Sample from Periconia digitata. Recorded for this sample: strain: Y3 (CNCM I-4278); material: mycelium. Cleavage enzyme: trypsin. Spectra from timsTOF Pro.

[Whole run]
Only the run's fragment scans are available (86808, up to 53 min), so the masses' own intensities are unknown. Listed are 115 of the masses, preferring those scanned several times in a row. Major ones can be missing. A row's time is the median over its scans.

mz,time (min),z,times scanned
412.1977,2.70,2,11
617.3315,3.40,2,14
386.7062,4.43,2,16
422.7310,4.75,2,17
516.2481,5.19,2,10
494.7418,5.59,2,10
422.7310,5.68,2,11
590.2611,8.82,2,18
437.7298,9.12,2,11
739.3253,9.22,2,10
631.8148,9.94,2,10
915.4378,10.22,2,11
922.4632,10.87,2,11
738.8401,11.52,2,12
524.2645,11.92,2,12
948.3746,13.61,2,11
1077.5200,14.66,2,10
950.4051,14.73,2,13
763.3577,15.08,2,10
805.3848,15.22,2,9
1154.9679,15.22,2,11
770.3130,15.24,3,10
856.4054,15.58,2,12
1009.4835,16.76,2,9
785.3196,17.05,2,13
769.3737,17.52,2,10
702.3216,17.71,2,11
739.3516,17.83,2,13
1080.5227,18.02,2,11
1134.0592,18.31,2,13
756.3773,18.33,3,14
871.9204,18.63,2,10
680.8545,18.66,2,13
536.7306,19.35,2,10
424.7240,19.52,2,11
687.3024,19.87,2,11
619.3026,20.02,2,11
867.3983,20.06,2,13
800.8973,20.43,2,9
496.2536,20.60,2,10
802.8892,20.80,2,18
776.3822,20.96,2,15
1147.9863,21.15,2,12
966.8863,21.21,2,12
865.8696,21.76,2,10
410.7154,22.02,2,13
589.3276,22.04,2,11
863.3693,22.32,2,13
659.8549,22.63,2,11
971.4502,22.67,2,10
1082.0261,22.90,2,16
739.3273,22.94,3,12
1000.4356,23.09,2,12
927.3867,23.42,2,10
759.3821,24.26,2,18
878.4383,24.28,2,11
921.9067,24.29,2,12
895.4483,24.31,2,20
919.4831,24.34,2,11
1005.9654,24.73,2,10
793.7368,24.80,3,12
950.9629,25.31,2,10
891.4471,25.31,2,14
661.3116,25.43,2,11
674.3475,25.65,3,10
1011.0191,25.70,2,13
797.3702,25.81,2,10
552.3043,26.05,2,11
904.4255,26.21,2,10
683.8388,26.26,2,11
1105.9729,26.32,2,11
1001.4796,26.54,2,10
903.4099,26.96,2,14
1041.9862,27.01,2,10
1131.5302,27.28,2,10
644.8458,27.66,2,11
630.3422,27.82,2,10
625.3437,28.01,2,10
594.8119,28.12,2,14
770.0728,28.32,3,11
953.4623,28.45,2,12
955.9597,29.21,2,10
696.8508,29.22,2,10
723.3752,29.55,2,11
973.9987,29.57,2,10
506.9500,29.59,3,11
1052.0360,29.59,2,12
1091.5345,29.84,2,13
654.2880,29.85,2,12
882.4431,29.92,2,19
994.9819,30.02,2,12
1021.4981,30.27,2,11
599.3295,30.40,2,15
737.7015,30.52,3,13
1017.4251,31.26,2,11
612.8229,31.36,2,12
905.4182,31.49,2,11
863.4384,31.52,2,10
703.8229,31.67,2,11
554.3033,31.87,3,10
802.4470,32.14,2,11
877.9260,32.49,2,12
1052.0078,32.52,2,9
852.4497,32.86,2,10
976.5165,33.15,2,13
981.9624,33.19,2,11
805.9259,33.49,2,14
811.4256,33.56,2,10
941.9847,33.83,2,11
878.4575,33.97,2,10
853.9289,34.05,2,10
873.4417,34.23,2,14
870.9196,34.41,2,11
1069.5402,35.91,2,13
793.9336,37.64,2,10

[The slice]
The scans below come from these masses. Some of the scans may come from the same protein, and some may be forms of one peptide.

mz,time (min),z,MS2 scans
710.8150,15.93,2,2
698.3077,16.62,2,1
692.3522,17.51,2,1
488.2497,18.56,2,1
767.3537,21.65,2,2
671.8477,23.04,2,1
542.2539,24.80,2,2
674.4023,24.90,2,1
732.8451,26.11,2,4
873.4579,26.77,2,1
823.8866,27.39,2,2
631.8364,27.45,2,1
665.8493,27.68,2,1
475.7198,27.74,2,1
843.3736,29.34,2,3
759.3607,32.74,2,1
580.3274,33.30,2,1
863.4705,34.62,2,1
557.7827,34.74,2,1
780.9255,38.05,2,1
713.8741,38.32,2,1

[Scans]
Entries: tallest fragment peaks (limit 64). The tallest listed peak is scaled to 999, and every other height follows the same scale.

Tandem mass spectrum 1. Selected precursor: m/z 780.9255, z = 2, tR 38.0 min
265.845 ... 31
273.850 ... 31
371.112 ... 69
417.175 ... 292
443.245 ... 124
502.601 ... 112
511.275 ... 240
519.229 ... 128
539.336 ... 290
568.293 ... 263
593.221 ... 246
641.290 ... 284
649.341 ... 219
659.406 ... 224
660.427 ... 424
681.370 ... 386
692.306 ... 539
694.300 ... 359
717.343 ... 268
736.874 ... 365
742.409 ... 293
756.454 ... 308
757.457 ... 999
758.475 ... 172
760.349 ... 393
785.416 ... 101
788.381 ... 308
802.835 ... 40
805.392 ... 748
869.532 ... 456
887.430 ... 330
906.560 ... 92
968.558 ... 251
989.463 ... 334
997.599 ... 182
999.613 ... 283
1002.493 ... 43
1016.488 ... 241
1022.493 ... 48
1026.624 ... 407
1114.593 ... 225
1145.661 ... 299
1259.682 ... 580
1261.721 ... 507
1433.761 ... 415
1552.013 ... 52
Putative IDs: {"MAVDFQIPLVSNVK": "near certain"}
Source protein: Pyrimidine-specific carbamoyl phosphate synthase-aspartate carbamoyl transferase (PDIGIT_LOCUS124, A0A9W4XFX6)
Annotation: 659.406: y6; 756.454: y7; 869.532: y8; 997.599: y9; 1259.682: y11; 417.175: b4; 692.306: b6; 805.392: b7; 1114.593: b10

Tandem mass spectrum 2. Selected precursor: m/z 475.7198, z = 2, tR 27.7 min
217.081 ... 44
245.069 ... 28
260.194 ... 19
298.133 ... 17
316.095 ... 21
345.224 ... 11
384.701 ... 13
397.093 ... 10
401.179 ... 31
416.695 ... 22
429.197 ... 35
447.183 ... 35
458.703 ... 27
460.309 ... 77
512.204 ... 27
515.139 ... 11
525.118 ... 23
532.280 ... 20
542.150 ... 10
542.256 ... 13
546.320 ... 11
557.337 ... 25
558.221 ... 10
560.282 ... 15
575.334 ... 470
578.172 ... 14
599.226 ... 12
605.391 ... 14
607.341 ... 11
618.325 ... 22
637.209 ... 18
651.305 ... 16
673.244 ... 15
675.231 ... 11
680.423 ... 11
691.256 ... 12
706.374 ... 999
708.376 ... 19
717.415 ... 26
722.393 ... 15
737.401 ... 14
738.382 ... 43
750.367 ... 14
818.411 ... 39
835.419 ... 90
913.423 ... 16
Putative IDs: {"DEMDSLLK": "near certain"}
Source protein: Pyrimidine-specific carbamoyl phosphate synthase-aspartate carbamoyl transferase (PDIGIT_LOCUS124, A0A9W4XFX6)
Annotation: 260.194: y2; 460.309: y4; 575.334: y5; 706.374: y6; 835.419: y7; 578.172: b5; 691.256: b6; 673.244: b6-H2O; 217.081: a2

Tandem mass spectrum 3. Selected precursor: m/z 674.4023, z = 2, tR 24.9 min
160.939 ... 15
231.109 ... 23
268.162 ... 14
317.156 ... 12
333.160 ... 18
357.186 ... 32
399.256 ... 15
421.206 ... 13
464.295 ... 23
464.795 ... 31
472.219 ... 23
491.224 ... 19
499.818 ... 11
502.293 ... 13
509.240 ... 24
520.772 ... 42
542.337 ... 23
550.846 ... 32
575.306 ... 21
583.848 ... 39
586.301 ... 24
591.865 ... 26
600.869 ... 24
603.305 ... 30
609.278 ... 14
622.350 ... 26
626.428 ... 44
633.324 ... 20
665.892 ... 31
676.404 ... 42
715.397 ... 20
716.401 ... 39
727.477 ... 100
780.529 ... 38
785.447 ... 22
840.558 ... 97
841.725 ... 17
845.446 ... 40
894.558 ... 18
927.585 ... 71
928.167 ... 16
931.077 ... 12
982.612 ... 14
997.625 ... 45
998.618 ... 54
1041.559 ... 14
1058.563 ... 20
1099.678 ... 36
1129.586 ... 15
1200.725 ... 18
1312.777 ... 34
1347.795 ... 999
Putative IDs: {"FTTASITKPLLR": "near certain"}
Source protein: Pyrimidine-specific carbamoyl phosphate synthase-aspartate carbamoyl transferase (PDIGIT_LOCUS124, A0A9W4XFX6)
Annotation: 626.428: y5; 727.477: y6; 840.558: y7; 927.585: y8; 464.295: y8^2+; 998.618: y9; 499.818: y9^2+; 1099.678: y10; 1200.725: y11; 600.869: y11^2+; 421.206: b4; 591.865: y11-H2O^2+; 231.109: b2-H2O; 603.305: b6-H2O; 665.892: p-NH3^2+; 1347.795: p

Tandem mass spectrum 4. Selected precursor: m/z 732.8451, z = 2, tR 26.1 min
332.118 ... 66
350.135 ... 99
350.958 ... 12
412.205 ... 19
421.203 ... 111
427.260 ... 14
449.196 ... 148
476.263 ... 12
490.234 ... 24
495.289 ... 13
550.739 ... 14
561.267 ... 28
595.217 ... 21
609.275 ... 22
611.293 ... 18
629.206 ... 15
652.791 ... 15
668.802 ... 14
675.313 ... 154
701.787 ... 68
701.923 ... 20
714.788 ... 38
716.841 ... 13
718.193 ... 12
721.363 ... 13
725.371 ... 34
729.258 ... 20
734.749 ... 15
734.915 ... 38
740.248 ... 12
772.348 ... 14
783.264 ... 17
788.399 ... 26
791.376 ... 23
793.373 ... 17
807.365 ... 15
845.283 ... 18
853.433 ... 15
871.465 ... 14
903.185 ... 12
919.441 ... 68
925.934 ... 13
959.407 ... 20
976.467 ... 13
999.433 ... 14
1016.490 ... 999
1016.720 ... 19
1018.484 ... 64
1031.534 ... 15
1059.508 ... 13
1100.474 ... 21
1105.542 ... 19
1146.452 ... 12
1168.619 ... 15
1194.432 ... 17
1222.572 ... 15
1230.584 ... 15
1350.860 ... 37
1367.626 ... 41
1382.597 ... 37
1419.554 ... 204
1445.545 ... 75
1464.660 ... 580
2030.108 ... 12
Putative IDs: {"FSDVPMINAGNGSR": "near certain"}
Source protein: Pyrimidine-specific carbamoyl phosphate synthase-aspartate carbamoyl transferase (PDIGIT_LOCUS124, A0A9W4XFX6)
Annotation: 490.234: y5; 561.267: y6; 675.313: y7; 788.399: y8; 919.441: y9; 1016.490: y10; 1230.584: y12; 350.135: b3; 449.196: b4; 332.118: b3-H2O; 421.203: a4

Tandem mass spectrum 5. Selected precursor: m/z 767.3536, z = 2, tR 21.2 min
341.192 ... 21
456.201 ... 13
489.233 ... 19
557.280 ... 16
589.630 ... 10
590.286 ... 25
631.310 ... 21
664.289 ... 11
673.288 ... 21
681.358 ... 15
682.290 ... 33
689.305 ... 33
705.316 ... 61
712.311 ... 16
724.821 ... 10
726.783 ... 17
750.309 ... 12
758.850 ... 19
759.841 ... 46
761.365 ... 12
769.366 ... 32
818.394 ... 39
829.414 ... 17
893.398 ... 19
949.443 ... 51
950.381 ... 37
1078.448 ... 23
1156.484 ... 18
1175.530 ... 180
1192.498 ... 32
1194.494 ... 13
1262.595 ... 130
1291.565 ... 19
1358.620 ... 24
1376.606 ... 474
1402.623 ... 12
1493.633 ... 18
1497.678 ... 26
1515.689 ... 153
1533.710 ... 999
Putative IDs: {"LGTSPEMIDTAENR": "very likely"}
Source protein: Pyrimidine-specific carbamoyl phosphate synthase-aspartate carbamoyl transferase (PDIGIT_LOCUS124, A0A9W4XFX6)
Annotation: 489.233: y4; 590.286: y5; 705.316: y6; 818.394: y7; 949.443: y8; 1175.530: y10; 829.414: b8; 1402.623: y13-H2O; 758.850: p-NH3^2+; 1533.710: p

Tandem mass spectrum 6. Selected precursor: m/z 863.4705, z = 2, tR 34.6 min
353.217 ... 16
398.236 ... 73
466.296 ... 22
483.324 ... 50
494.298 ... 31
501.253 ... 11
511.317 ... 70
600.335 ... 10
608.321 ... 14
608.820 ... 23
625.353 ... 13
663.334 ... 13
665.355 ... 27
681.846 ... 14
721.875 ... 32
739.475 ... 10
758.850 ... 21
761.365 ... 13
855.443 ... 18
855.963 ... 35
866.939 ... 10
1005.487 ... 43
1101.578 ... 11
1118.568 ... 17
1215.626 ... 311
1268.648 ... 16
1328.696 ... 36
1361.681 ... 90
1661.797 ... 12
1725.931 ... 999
Putative IDs: {"LGLNIPLNEVSNSVTR": "very likely"}
Source protein: Pyrimidine-specific carbamoyl phosphate synthase-aspartate carbamoyl transferase (PDIGIT_LOCUS124, A0A9W4XFX6)
Annotation: 663.334: y6; 1005.487: y9; 1118.568: y10; 1215.626: y11; 608.321: y11^2+; 1328.696: y12; 721.875: y13^2+; 398.236: b4; 511.317: b5; 494.298: b5-NH3; 483.324: a5; 1725.931: p

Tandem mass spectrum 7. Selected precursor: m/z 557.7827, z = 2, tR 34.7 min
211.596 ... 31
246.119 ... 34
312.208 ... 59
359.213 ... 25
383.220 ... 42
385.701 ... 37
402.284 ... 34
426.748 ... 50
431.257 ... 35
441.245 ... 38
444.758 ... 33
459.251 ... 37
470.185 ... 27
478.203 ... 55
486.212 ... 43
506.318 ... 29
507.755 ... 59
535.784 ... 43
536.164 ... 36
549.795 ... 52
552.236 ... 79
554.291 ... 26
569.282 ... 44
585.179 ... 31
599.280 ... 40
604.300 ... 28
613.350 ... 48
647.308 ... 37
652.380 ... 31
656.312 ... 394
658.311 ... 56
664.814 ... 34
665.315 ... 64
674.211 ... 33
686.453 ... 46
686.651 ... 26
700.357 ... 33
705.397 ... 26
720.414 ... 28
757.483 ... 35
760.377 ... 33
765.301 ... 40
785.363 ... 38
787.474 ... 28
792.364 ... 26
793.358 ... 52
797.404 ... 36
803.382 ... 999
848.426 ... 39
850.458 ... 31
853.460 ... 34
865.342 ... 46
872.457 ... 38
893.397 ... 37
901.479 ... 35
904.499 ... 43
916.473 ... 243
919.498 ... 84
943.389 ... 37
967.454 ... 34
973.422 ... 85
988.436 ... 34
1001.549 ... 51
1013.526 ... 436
Putative IDs: {"TPIFGIC(cam)LGH": "near certain"}
Source protein: Pyrimidine-specific carbamoyl phosphate synthase-aspartate carbamoyl transferase (PDIGIT_LOCUS124, A0A9W4XFX6)
Annotation: 486.212: y4; 656.312: y6; 803.382: y7; 916.473: y8; 1013.526: y9; 441.245: b4-H2O

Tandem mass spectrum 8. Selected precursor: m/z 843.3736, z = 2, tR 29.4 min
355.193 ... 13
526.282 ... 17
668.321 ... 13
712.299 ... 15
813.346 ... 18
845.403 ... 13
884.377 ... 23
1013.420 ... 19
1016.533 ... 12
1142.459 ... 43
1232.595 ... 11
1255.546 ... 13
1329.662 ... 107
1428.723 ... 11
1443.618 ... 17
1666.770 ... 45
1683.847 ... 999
Putative IDs: {"ELTSIEEATEFC(cam)EK": "very likely"}
Source protein: Pyrimidine-specific carbamoyl phosphate synthase-aspartate carbamoyl transferase (PDIGIT_LOCUS124, A0A9W4XFX6)
Annotation: 712.299: y5; 813.346: y6; 884.377: y7; 1013.420: y8; 1142.459: y9; 1255.546: y10; 1443.618: y12; 526.282: b5-H2O

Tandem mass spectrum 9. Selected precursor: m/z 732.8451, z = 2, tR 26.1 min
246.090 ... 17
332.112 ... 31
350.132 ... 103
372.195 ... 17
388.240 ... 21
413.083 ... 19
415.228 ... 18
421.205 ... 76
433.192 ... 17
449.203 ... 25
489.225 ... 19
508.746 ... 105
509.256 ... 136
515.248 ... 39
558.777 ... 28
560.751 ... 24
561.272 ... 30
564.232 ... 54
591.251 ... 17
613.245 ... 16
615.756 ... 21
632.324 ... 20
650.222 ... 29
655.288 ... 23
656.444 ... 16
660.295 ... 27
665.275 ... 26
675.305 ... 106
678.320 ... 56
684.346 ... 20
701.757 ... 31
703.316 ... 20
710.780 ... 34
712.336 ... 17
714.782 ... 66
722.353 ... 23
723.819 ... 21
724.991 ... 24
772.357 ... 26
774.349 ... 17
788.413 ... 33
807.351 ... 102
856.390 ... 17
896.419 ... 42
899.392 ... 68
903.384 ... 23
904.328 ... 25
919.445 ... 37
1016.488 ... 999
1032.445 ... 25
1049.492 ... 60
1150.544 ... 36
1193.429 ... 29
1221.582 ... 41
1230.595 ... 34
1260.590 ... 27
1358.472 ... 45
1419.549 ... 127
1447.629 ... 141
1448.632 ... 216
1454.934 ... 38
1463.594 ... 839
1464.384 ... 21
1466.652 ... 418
The same precursor as scan 4 and at about the same time. Recurring here: that scan's b3, b4, y6, y7, y8, y9, y10 and y12.
Putative IDs: {"FSDVPMINAGNGSR": "near certain"}
Source protein: Pyrimidine-specific carbamoyl phosphate synthase-aspartate carbamoyl transferase (PDIGIT_LOCUS124, A0A9W4XFX6)
Annotation: 561.272: y6; 675.305: y7; 788.413: y8; 919.445: y9; 1016.488: y10; 508.746: y10^2+; 1230.595: y12; 350.132: b3; 449.203: b4; 772.357: b7-H2O; 421.205: a4

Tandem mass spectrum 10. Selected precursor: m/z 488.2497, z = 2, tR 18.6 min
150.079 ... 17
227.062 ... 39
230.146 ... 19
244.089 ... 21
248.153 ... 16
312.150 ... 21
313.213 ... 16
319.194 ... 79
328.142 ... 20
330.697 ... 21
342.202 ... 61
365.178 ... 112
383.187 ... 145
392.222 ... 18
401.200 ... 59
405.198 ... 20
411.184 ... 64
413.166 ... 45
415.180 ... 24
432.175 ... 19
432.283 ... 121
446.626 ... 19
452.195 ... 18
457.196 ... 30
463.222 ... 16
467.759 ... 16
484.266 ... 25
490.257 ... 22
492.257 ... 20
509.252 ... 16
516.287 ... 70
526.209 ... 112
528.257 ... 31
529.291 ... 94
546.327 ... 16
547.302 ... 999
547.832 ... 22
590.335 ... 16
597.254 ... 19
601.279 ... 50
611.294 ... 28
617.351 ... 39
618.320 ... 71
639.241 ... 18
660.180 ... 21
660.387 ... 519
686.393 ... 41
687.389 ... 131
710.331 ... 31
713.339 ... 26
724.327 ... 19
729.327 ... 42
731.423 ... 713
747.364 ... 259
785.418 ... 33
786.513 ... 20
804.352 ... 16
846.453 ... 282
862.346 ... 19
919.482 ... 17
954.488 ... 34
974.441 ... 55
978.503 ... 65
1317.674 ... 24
Putative IDs: {"EDAIDIATK": "near certain"}
Source protein: Pyrimidine-specific carbamoyl phosphate synthase-aspartate carbamoyl transferase (PDIGIT_LOCUS124, A0A9W4XFX6)
Annotation: 319.194: y3; 432.283: y4; 547.302: y5; 660.387: y6; 330.697: y6^2+; 731.423: y7; 846.453: y8; 230.146: y2-H2O; 529.291: y5-H2O; 227.062: b2-H2O; 411.184: b4-H2O; 526.209: b5-H2O; 710.331: b7-H2O; 342.202: int IDI; 401.200: int DIAT; 415.180: int DAID

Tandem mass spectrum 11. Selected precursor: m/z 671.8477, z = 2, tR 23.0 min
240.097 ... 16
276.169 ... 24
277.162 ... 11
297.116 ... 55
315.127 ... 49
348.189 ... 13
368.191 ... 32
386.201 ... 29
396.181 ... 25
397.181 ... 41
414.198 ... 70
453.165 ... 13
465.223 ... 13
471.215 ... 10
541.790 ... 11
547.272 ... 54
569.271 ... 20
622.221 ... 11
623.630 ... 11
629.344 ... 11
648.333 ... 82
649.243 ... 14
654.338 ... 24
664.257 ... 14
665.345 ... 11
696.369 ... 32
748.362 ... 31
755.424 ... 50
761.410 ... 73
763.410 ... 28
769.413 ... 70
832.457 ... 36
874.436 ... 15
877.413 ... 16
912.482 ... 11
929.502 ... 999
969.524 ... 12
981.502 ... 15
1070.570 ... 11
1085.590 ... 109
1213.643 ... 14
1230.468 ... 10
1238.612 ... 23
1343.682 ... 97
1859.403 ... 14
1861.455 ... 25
Putative IDs: {"EQGVPAITGVDTR": "near certain"}
Source protein: Pyrimidine-specific carbamoyl phosphate synthase-aspartate carbamoyl transferase (PDIGIT_LOCUS124, A0A9W4XFX6)
Annotation: 276.169: y2; 648.333: y6; 761.410: y7; 832.457: y8; 929.502: y9; 1085.590: y11; 1213.643: y12; 315.127: b3; 414.198: b4; 912.482: y9-NH3; 240.097: b2-H2O; 297.116: b3-H2O; 396.181: b4-H2O; 386.201: a4

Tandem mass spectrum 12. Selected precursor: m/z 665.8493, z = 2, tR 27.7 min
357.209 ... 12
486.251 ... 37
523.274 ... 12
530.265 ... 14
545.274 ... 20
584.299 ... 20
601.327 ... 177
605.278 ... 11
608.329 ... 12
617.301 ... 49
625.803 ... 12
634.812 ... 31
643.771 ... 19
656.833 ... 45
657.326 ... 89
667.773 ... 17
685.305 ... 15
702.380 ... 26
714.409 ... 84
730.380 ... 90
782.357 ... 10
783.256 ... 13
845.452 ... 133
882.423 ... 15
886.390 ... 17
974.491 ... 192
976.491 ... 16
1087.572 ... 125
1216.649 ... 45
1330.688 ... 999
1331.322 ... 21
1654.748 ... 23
Putative IDs: {"DKLEMLPSIER": "near certain"}
Source protein: Pyrimidine-specific carbamoyl phosphate synthase-aspartate carbamoyl transferase (PDIGIT_LOCUS124, A0A9W4XFX6)
Annotation: 601.327: y5; 714.409: y6; 845.452: y7; 974.491: y8; 1087.572: y9; 608.329: y10^2+; 357.209: b3; 486.251: b4; 617.301: b5; 730.380: b6; 584.299: y5-NH3; 702.380: a6; 656.833: p-H2O^2+; 657.326: p-NH3^2+; 1330.688: p

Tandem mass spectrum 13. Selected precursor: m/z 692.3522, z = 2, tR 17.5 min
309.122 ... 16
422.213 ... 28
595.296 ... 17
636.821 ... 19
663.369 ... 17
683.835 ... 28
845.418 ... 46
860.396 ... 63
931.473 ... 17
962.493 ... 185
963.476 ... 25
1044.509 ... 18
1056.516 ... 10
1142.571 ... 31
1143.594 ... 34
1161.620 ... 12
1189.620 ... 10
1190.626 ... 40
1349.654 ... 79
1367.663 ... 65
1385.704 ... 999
Putative IDs: {"GHNIPC(cam)TSLLSGK": "toss-up"}
Source protein: Pyrimidine-specific carbamoyl phosphate synthase-aspartate carbamoyl transferase (PDIGIT_LOCUS124, A0A9W4XFX6), if the peptide is right
Annotation: 962.493: y9; 1189.620: y11; 422.213: b4; 683.835: p-NH3^2+

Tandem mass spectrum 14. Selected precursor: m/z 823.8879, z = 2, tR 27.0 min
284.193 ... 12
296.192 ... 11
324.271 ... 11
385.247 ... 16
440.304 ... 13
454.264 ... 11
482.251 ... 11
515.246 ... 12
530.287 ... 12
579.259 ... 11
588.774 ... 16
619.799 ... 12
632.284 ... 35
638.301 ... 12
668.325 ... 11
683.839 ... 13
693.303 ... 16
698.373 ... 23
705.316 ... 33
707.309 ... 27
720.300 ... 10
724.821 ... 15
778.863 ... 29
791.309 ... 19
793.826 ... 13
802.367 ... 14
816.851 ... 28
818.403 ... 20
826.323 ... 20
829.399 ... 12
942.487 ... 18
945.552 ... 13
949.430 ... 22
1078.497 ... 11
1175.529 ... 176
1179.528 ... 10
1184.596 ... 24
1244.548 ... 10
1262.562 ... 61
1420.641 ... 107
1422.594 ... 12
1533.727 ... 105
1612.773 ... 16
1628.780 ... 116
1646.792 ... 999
Against scan 5, the neutral mass is about 113.07 Da heavier. The peaks in common include scan 5's y6, y7, y8 and y10. Moved by the same mass: that scan's b8 to 942.487 (b9 here).
Putative IDs: {"ILGTSPEMIDTAENR": "very likely"}
Source protein: Pyrimidine-specific carbamoyl phosphate synthase-aspartate carbamoyl transferase (PDIGIT_LOCUS124, A0A9W4XFX6)
Annotation: 705.316: y6; 818.403: y7; 949.430: y8; 1078.497: y9; 1175.529: y10; 1262.562: y11; 1420.641: y13; 1533.727: y14; 284.193: b3; 385.247: b4; 698.373: b7; 829.399: b8; 942.487: b9; 579.259: y10-H2O^2+; 1244.548: y11-H2O; 454.264: b5-H2O

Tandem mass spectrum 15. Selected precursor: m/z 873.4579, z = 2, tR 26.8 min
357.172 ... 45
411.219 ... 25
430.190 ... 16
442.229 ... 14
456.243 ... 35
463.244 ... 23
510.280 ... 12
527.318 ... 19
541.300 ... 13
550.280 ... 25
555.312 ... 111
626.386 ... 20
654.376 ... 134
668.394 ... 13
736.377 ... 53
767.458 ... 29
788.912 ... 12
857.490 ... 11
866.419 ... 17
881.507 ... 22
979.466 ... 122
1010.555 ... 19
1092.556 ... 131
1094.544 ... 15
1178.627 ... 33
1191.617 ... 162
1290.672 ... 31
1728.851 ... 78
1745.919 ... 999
Putative IDs: {"LGGEVVVINESVSSTQK": "near certain"}
Source protein: Pyrimidine-specific carbamoyl phosphate synthase-aspartate carbamoyl transferase (PDIGIT_LOCUS124, A0A9W4XFX6)
Annotation: 463.244: y4; 550.280: y5; 736.377: y7; 979.466: y9; 1092.556: y10; 1191.617: y11; 1290.672: y12; 357.172: b4; 456.243: b5; 555.312: b6; 654.376: b7; 767.458: b8; 881.507: b9; 1010.555: b10; 1178.627: b12-H2O; 527.318: a6; 626.386: a7; 1745.919: p; 430.190: int NESV

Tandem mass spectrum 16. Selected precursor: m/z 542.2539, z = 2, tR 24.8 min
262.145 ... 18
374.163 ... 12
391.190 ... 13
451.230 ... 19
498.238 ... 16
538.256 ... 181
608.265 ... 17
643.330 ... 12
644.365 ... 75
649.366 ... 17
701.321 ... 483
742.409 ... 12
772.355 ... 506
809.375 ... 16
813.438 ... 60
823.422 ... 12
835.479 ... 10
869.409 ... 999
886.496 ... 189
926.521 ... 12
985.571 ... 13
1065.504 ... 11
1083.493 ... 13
Putative IDs: {"DVPAYFESR": "near certain"}
Source protein: Pyrimidine-specific carbamoyl phosphate synthase-aspartate carbamoyl transferase (PDIGIT_LOCUS124, A0A9W4XFX6)
Annotation: 262.145: y2; 391.190: y3; 538.256: y4; 701.321: y5; 772.355: y6; 869.409: y7; 374.163: y3-NH3; 608.265: int PAYFE

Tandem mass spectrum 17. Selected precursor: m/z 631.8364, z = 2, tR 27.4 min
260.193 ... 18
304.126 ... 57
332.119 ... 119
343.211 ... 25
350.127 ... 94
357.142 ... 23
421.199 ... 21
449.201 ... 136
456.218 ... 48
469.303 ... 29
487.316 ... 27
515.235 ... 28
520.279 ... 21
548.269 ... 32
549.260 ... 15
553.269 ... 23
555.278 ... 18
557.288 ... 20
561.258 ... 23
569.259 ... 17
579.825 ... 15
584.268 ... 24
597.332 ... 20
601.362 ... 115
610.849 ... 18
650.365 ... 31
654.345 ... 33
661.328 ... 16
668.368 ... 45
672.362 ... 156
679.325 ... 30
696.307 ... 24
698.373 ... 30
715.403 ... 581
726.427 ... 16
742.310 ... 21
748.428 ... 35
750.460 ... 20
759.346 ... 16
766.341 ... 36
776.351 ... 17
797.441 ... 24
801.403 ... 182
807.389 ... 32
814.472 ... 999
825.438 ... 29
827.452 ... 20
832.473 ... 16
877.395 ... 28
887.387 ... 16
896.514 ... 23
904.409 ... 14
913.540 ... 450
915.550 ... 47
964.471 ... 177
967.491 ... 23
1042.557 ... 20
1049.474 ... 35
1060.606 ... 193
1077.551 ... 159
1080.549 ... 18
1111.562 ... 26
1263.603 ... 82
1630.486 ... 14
Putative IDs: {"DSFVVNNQVLK": "near certain"}
Source protein: Pyrimidine-specific carbamoyl phosphate synthase-aspartate carbamoyl transferase (PDIGIT_LOCUS124, A0A9W4XFX6)
Annotation: 260.193: y2; 487.316: y4; 601.362: y5; 715.403: y6; 814.472: y7; 913.540: y8; 1060.606: y9; 449.201: b4; 548.269: b5; 776.351: b7; 904.409: b8; 698.373: y6-NH3; 797.441: y7-NH3; 896.514: y8-NH3; 332.119: b3-H2O; 887.387: b8-NH3; 456.218: int VNNQ

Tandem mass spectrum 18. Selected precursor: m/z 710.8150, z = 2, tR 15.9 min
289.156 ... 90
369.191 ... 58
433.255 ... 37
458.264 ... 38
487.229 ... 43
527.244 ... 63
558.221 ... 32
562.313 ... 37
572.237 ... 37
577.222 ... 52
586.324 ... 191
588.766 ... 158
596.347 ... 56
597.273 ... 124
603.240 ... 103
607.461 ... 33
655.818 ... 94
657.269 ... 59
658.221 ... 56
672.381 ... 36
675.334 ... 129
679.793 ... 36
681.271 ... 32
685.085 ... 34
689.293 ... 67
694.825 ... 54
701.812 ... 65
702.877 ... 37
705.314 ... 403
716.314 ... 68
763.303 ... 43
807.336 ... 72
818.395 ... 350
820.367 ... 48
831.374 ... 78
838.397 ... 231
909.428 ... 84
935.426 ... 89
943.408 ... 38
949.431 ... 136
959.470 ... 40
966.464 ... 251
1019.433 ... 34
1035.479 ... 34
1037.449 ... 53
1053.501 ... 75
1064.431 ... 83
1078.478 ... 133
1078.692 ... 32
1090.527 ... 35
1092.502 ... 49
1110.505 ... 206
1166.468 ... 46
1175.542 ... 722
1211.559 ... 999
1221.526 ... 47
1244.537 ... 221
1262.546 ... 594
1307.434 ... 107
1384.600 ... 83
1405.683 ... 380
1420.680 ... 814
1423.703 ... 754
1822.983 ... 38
Compared with scan 5, this peptide measures about 113.08 Da lighter. Recurring here: that scan's y6, y7, y8 and y10.
Putative IDs: {"GTSPEMIDTAENR": "near certain"}
Source protein: Pyrimidine-specific carbamoyl phosphate synthase-aspartate carbamoyl transferase (PDIGIT_LOCUS124, A0A9W4XFX6)
Annotation: 289.156: y2; 705.314: y6; 818.395: y7; 949.431: y8; 1078.478: y9; 1175.542: y10; 1262.546: y11; 603.240: b6; 716.314: b7; 1244.537: y11-H2O; 701.812: p-H2O^2+

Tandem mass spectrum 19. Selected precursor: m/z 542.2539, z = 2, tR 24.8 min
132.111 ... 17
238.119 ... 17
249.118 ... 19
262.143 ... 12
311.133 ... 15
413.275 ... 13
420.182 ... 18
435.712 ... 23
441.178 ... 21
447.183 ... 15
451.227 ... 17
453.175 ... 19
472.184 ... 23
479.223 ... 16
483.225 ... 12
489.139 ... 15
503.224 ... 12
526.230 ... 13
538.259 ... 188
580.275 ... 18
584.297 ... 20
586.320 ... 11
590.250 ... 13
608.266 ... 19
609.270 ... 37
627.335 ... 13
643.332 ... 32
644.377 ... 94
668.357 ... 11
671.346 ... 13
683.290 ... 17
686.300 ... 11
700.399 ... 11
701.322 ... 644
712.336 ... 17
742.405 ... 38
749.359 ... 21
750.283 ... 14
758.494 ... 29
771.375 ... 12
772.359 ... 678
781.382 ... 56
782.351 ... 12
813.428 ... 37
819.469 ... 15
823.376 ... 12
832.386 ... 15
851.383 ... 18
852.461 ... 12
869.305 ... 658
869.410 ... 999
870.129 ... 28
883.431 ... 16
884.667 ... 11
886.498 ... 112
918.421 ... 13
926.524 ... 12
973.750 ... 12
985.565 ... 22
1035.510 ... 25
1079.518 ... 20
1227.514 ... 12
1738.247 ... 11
The same precursor as scan 16 and at about the same time. Recurring here: scan 16's y4, y5, y6 and y7.
Putative IDs: {"DVPAYFESR": "very likely"}
Source protein: Pyrimidine-specific carbamoyl phosphate synthase-aspartate carbamoyl transferase (PDIGIT_LOCUS124, A0A9W4XFX6)
Annotation: 538.259: y4; 701.322: y5; 772.359: y6; 869.410: y7

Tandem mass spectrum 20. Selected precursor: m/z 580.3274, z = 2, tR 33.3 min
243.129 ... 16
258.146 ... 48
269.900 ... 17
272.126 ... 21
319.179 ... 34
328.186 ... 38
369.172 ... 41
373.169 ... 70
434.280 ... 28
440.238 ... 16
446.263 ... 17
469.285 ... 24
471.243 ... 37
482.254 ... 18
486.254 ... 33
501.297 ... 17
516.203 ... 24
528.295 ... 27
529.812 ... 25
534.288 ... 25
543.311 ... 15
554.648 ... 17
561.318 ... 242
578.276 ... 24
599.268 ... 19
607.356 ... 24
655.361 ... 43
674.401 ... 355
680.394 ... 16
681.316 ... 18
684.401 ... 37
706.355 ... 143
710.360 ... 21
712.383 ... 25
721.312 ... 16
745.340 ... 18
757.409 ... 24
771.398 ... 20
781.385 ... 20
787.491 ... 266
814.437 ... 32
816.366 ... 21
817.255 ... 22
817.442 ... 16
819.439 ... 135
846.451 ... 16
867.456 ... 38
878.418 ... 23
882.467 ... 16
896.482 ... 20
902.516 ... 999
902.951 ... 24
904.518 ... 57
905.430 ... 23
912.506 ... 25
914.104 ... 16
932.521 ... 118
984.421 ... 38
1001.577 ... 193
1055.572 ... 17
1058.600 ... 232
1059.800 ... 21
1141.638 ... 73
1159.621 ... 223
Putative IDs: {"TGVDLIELATK": "near certain"}
Source protein: Pyrimidine-specific carbamoyl phosphate synthase-aspartate carbamoyl transferase (PDIGIT_LOCUS124, A0A9W4XFX6)
Annotation: 561.318: y5; 674.401: y6; 787.491: y7; 902.516: y8; 1001.577: y9; 501.297: y9^2+; 1058.600: y10; 529.812: y10^2+; 258.146: b3; 373.169: b4; 486.254: b5; 912.506: b9; 543.311: y5-H2O; 710.360: b7-H2O; 328.186: int VDL; 471.243: int DLIE

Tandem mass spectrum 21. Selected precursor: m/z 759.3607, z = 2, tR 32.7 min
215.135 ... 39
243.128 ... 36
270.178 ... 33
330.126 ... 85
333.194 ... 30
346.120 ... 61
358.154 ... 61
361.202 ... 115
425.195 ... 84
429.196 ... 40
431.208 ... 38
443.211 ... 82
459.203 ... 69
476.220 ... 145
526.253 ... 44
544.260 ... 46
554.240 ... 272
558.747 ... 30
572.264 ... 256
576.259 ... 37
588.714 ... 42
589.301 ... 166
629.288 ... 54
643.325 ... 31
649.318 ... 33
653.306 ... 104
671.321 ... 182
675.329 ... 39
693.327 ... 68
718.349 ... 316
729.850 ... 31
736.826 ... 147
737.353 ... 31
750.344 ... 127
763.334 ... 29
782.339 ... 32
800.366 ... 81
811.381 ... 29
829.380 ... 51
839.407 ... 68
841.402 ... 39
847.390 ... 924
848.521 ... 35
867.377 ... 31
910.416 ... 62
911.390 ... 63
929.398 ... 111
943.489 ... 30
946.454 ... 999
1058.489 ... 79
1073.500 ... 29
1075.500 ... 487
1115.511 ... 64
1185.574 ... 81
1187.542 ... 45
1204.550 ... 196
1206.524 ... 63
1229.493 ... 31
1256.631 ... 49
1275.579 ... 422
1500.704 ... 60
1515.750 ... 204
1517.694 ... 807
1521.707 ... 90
Putative IDs: {"ELAEEVEEIDWR": "near certain"}
Source protein: Pyrimidine-specific carbamoyl phosphate synthase-aspartate carbamoyl transferase (PDIGIT_LOCUS124, A0A9W4XFX6)
Annotation: 361.202: y2; 476.220: y3; 589.301: y4; 718.349: y5; 847.390: y6; 946.454: y7; 1075.500: y8; 1204.550: y9; 1275.579: y10; 243.128: b2; 443.211: b4; 572.264: b5; 671.321: b6; 800.366: b7; 929.398: b8; 459.203: y3-NH3; 829.380: y6-H2O; 1058.489: y8-NH3; 1187.542: y9-NH3; 629.288: y10-H2O^2+; 425.195: b4-H2O; 554.240: b5-H2O; 653.306: b6-H2O; 782.339: b7-H2O; 911.390: b8-H2O; 215.135: a2; 544.260: a5; 643.325: a6; 750.344: p-H2O^2+; 1517.694: p; 330.126: int AEE; 429.196: int AEEV

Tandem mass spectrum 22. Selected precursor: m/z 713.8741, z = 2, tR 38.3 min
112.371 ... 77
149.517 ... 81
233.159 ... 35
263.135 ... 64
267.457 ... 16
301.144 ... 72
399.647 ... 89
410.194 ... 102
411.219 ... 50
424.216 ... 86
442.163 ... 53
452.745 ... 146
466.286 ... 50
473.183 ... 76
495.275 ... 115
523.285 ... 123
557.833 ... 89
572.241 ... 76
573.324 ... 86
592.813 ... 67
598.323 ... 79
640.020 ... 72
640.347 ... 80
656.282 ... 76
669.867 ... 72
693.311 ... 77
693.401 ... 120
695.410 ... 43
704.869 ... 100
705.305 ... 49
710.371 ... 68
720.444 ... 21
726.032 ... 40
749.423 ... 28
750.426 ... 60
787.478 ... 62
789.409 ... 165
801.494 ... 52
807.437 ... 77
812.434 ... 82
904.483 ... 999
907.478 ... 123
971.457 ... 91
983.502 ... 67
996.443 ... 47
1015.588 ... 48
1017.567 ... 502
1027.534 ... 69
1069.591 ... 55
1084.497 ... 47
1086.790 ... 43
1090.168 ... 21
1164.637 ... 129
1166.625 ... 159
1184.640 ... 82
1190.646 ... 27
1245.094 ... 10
Putative IDs: {"VYFLPVTADFVR": "toss-up"}
Source protein: Pyrimidine-specific carbamoyl phosphate synthase-aspartate carbamoyl transferase (PDIGIT_LOCUS124, A0A9W4XFX6), if the peptide is right
Annotation: 807.437: y7; 904.483: y8; 452.745: y8^2+; 1017.567: y9; 1164.637: y10; 263.135: b2; 523.285: b4; 789.409: y7-H2O; 704.869: p-H2O^2+

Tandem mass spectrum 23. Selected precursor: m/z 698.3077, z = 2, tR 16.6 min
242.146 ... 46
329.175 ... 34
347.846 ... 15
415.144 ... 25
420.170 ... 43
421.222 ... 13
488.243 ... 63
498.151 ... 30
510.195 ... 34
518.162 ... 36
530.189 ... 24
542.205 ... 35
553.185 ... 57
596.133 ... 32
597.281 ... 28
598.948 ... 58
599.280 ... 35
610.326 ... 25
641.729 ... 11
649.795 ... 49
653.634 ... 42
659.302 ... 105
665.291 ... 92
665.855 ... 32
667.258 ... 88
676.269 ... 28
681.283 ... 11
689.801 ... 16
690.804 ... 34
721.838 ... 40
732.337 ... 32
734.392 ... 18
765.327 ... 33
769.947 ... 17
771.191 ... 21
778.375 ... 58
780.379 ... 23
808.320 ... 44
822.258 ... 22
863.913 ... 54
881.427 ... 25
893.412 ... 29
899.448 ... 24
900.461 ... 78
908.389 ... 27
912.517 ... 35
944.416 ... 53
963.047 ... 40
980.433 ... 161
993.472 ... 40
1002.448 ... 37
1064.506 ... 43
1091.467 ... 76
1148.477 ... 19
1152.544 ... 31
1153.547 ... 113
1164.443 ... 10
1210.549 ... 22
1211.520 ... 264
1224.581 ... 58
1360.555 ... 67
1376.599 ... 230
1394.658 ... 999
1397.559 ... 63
Putative IDs: {"NATESDINFNDR": "very likely"}
Source protein: Pyrimidine-specific carbamoyl phosphate synthase-aspartate carbamoyl transferase (PDIGIT_LOCUS124, A0A9W4XFX6)
Annotation: 665.291: y5; 778.375: y6; 893.412: y7; 980.433: y8; 1091.467: y9-H2O; 689.801: p-NH3^2+

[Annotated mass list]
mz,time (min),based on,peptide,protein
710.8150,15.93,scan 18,GTSPEMIDTAENR,Pyrimidine-specific carbamoyl phosphate synthase-aspartate carbamoyl transferase (A0A9W4XFX6)
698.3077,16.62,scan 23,NATESDINFNDR,Pyrimidine-specific carbamoyl phosphate synthase-aspartate carbamoyl transferase (A0A9W4XFX6)
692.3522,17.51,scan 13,GHNIPC(cam)TSLLSGK (uncertain),"Pyrimidine-specific carbamoyl phosphate synthase-aspartate carbamoyl transferase (A0A9W4XFX6), if the peptide is right"
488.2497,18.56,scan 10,EDAIDIATK,Pyrimidine-specific carbamoyl phosphate synthase-aspartate carbamoyl transferase (A0A9W4XFX6)
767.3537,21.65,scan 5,LGTSPEMIDTAENR,Pyrimidine-specific carbamoyl phosphate synthase-aspartate carbamoyl transferase (A0A9W4XFX6)
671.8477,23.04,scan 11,EQGVPAITGVDTR,Pyrimidine-specific carbamoyl phosphate synthase-aspartate carbamoyl transferase (A0A9W4XFX6)
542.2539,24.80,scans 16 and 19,DVPAYFESR,Pyrimidine-specific carbamoyl phosphate synthase-aspartate carbamoyl transferase (A0A9W4XFX6)
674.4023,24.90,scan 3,FTTASITKPLLR,Pyrimidine-specific carbamoyl phosphate synthase-aspartate carbamoyl transferase (A0A9W4XFX6)
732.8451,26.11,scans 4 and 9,FSDVPMINAGNGSR,Pyrimidine-specific carbamoyl phosphate synthase-aspartate carbamoyl transferase (A0A9W4XFX6)
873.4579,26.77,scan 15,LGGEVVVINESVSSTQK,Pyrimidine-specific carbamoyl phosphate synthase-aspartate carbamoyl transferase (A0A9W4XFX6)
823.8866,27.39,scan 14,ILGTSPEMIDTAENR,Pyrimidine-specific carbamoyl phosphate synthase-aspartate carbamoyl transferase (A0A9W4XFX6)
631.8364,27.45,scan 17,DSFVVNNQVLK,Pyrimidine-specific carbamoyl phosphate synthase-aspartate carbamoyl transferase (A0A9W4XFX6)
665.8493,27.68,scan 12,DKLEMLPSIER,Pyrimidine-specific carbamoyl phosphate synthase-aspartate carbamoyl transferase (A0A9W4XFX6)
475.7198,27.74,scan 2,DEMDSLLK,Pyrimidine-specific carbamoyl phosphate synthase-aspartate carbamoyl transferase (A0A9W4XFX6)
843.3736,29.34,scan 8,ELTSIEEATEFC(cam)EK,Pyrimidine-specific carbamoyl phosphate synthase-aspartate carbamoyl transferase (A0A9W4XFX6)
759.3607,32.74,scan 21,ELAEEVEEIDWR,Pyrimidine-specific carbamoyl phosphate synthase-aspartate carbamoyl transferase (A0A9W4XFX6)
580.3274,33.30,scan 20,TGVDLIELATK,Pyrimidine-specific carbamoyl phosphate synthase-aspartate carbamoyl transferase (A0A9W4XFX6)
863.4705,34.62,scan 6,LGLNIPLNEVSNSVTR,Pyrimidine-specific carbamoyl phosphate synthase-aspartate carbamoyl transferase (A0A9W4XFX6)
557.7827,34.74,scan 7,TPIFGIC(cam)LGH,Pyrimidine-specific carbamoyl phosphate synthase-aspartate carbamoyl transferase (A0A9W4XFX6)
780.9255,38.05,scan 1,MAVDFQIPLVSNVK,Pyrimidine-specific carbamoyl phosphate synthase-aspartate carbamoyl transferase (A0A9W4XFX6)
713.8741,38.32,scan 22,VYFLPVTADFVR (uncertain),"Pyrimidine-specific carbamoyl phosphate synthase-aspartate carbamoyl transferase (A0A9W4XFX6), if the peptide is right"

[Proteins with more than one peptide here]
- Scans 1, 2, 3, 4, 5, 6, 7, 8, 9, 10, 11, 12, 14, 15, 16, 17, 18, 19, 20, 21 and 23: 19 peptides of Pyrimidine-specific carbamoyl phosphate synthase-aspartate carbamoyl transferase (PDIGIT_LOCUS124, A0A9W4XFX6). These scans cover residues 75-91, 123-135, 173-184, 300-309, 758-773, 904-915, 973-984, 1085-1099, 1118-1131, 1281-1291, 1376-1386, 1468-1481, 1604-1620, 1645-1667 and 1781-1791 of its 1842 residues. Scans 13 and 22 may belong here too.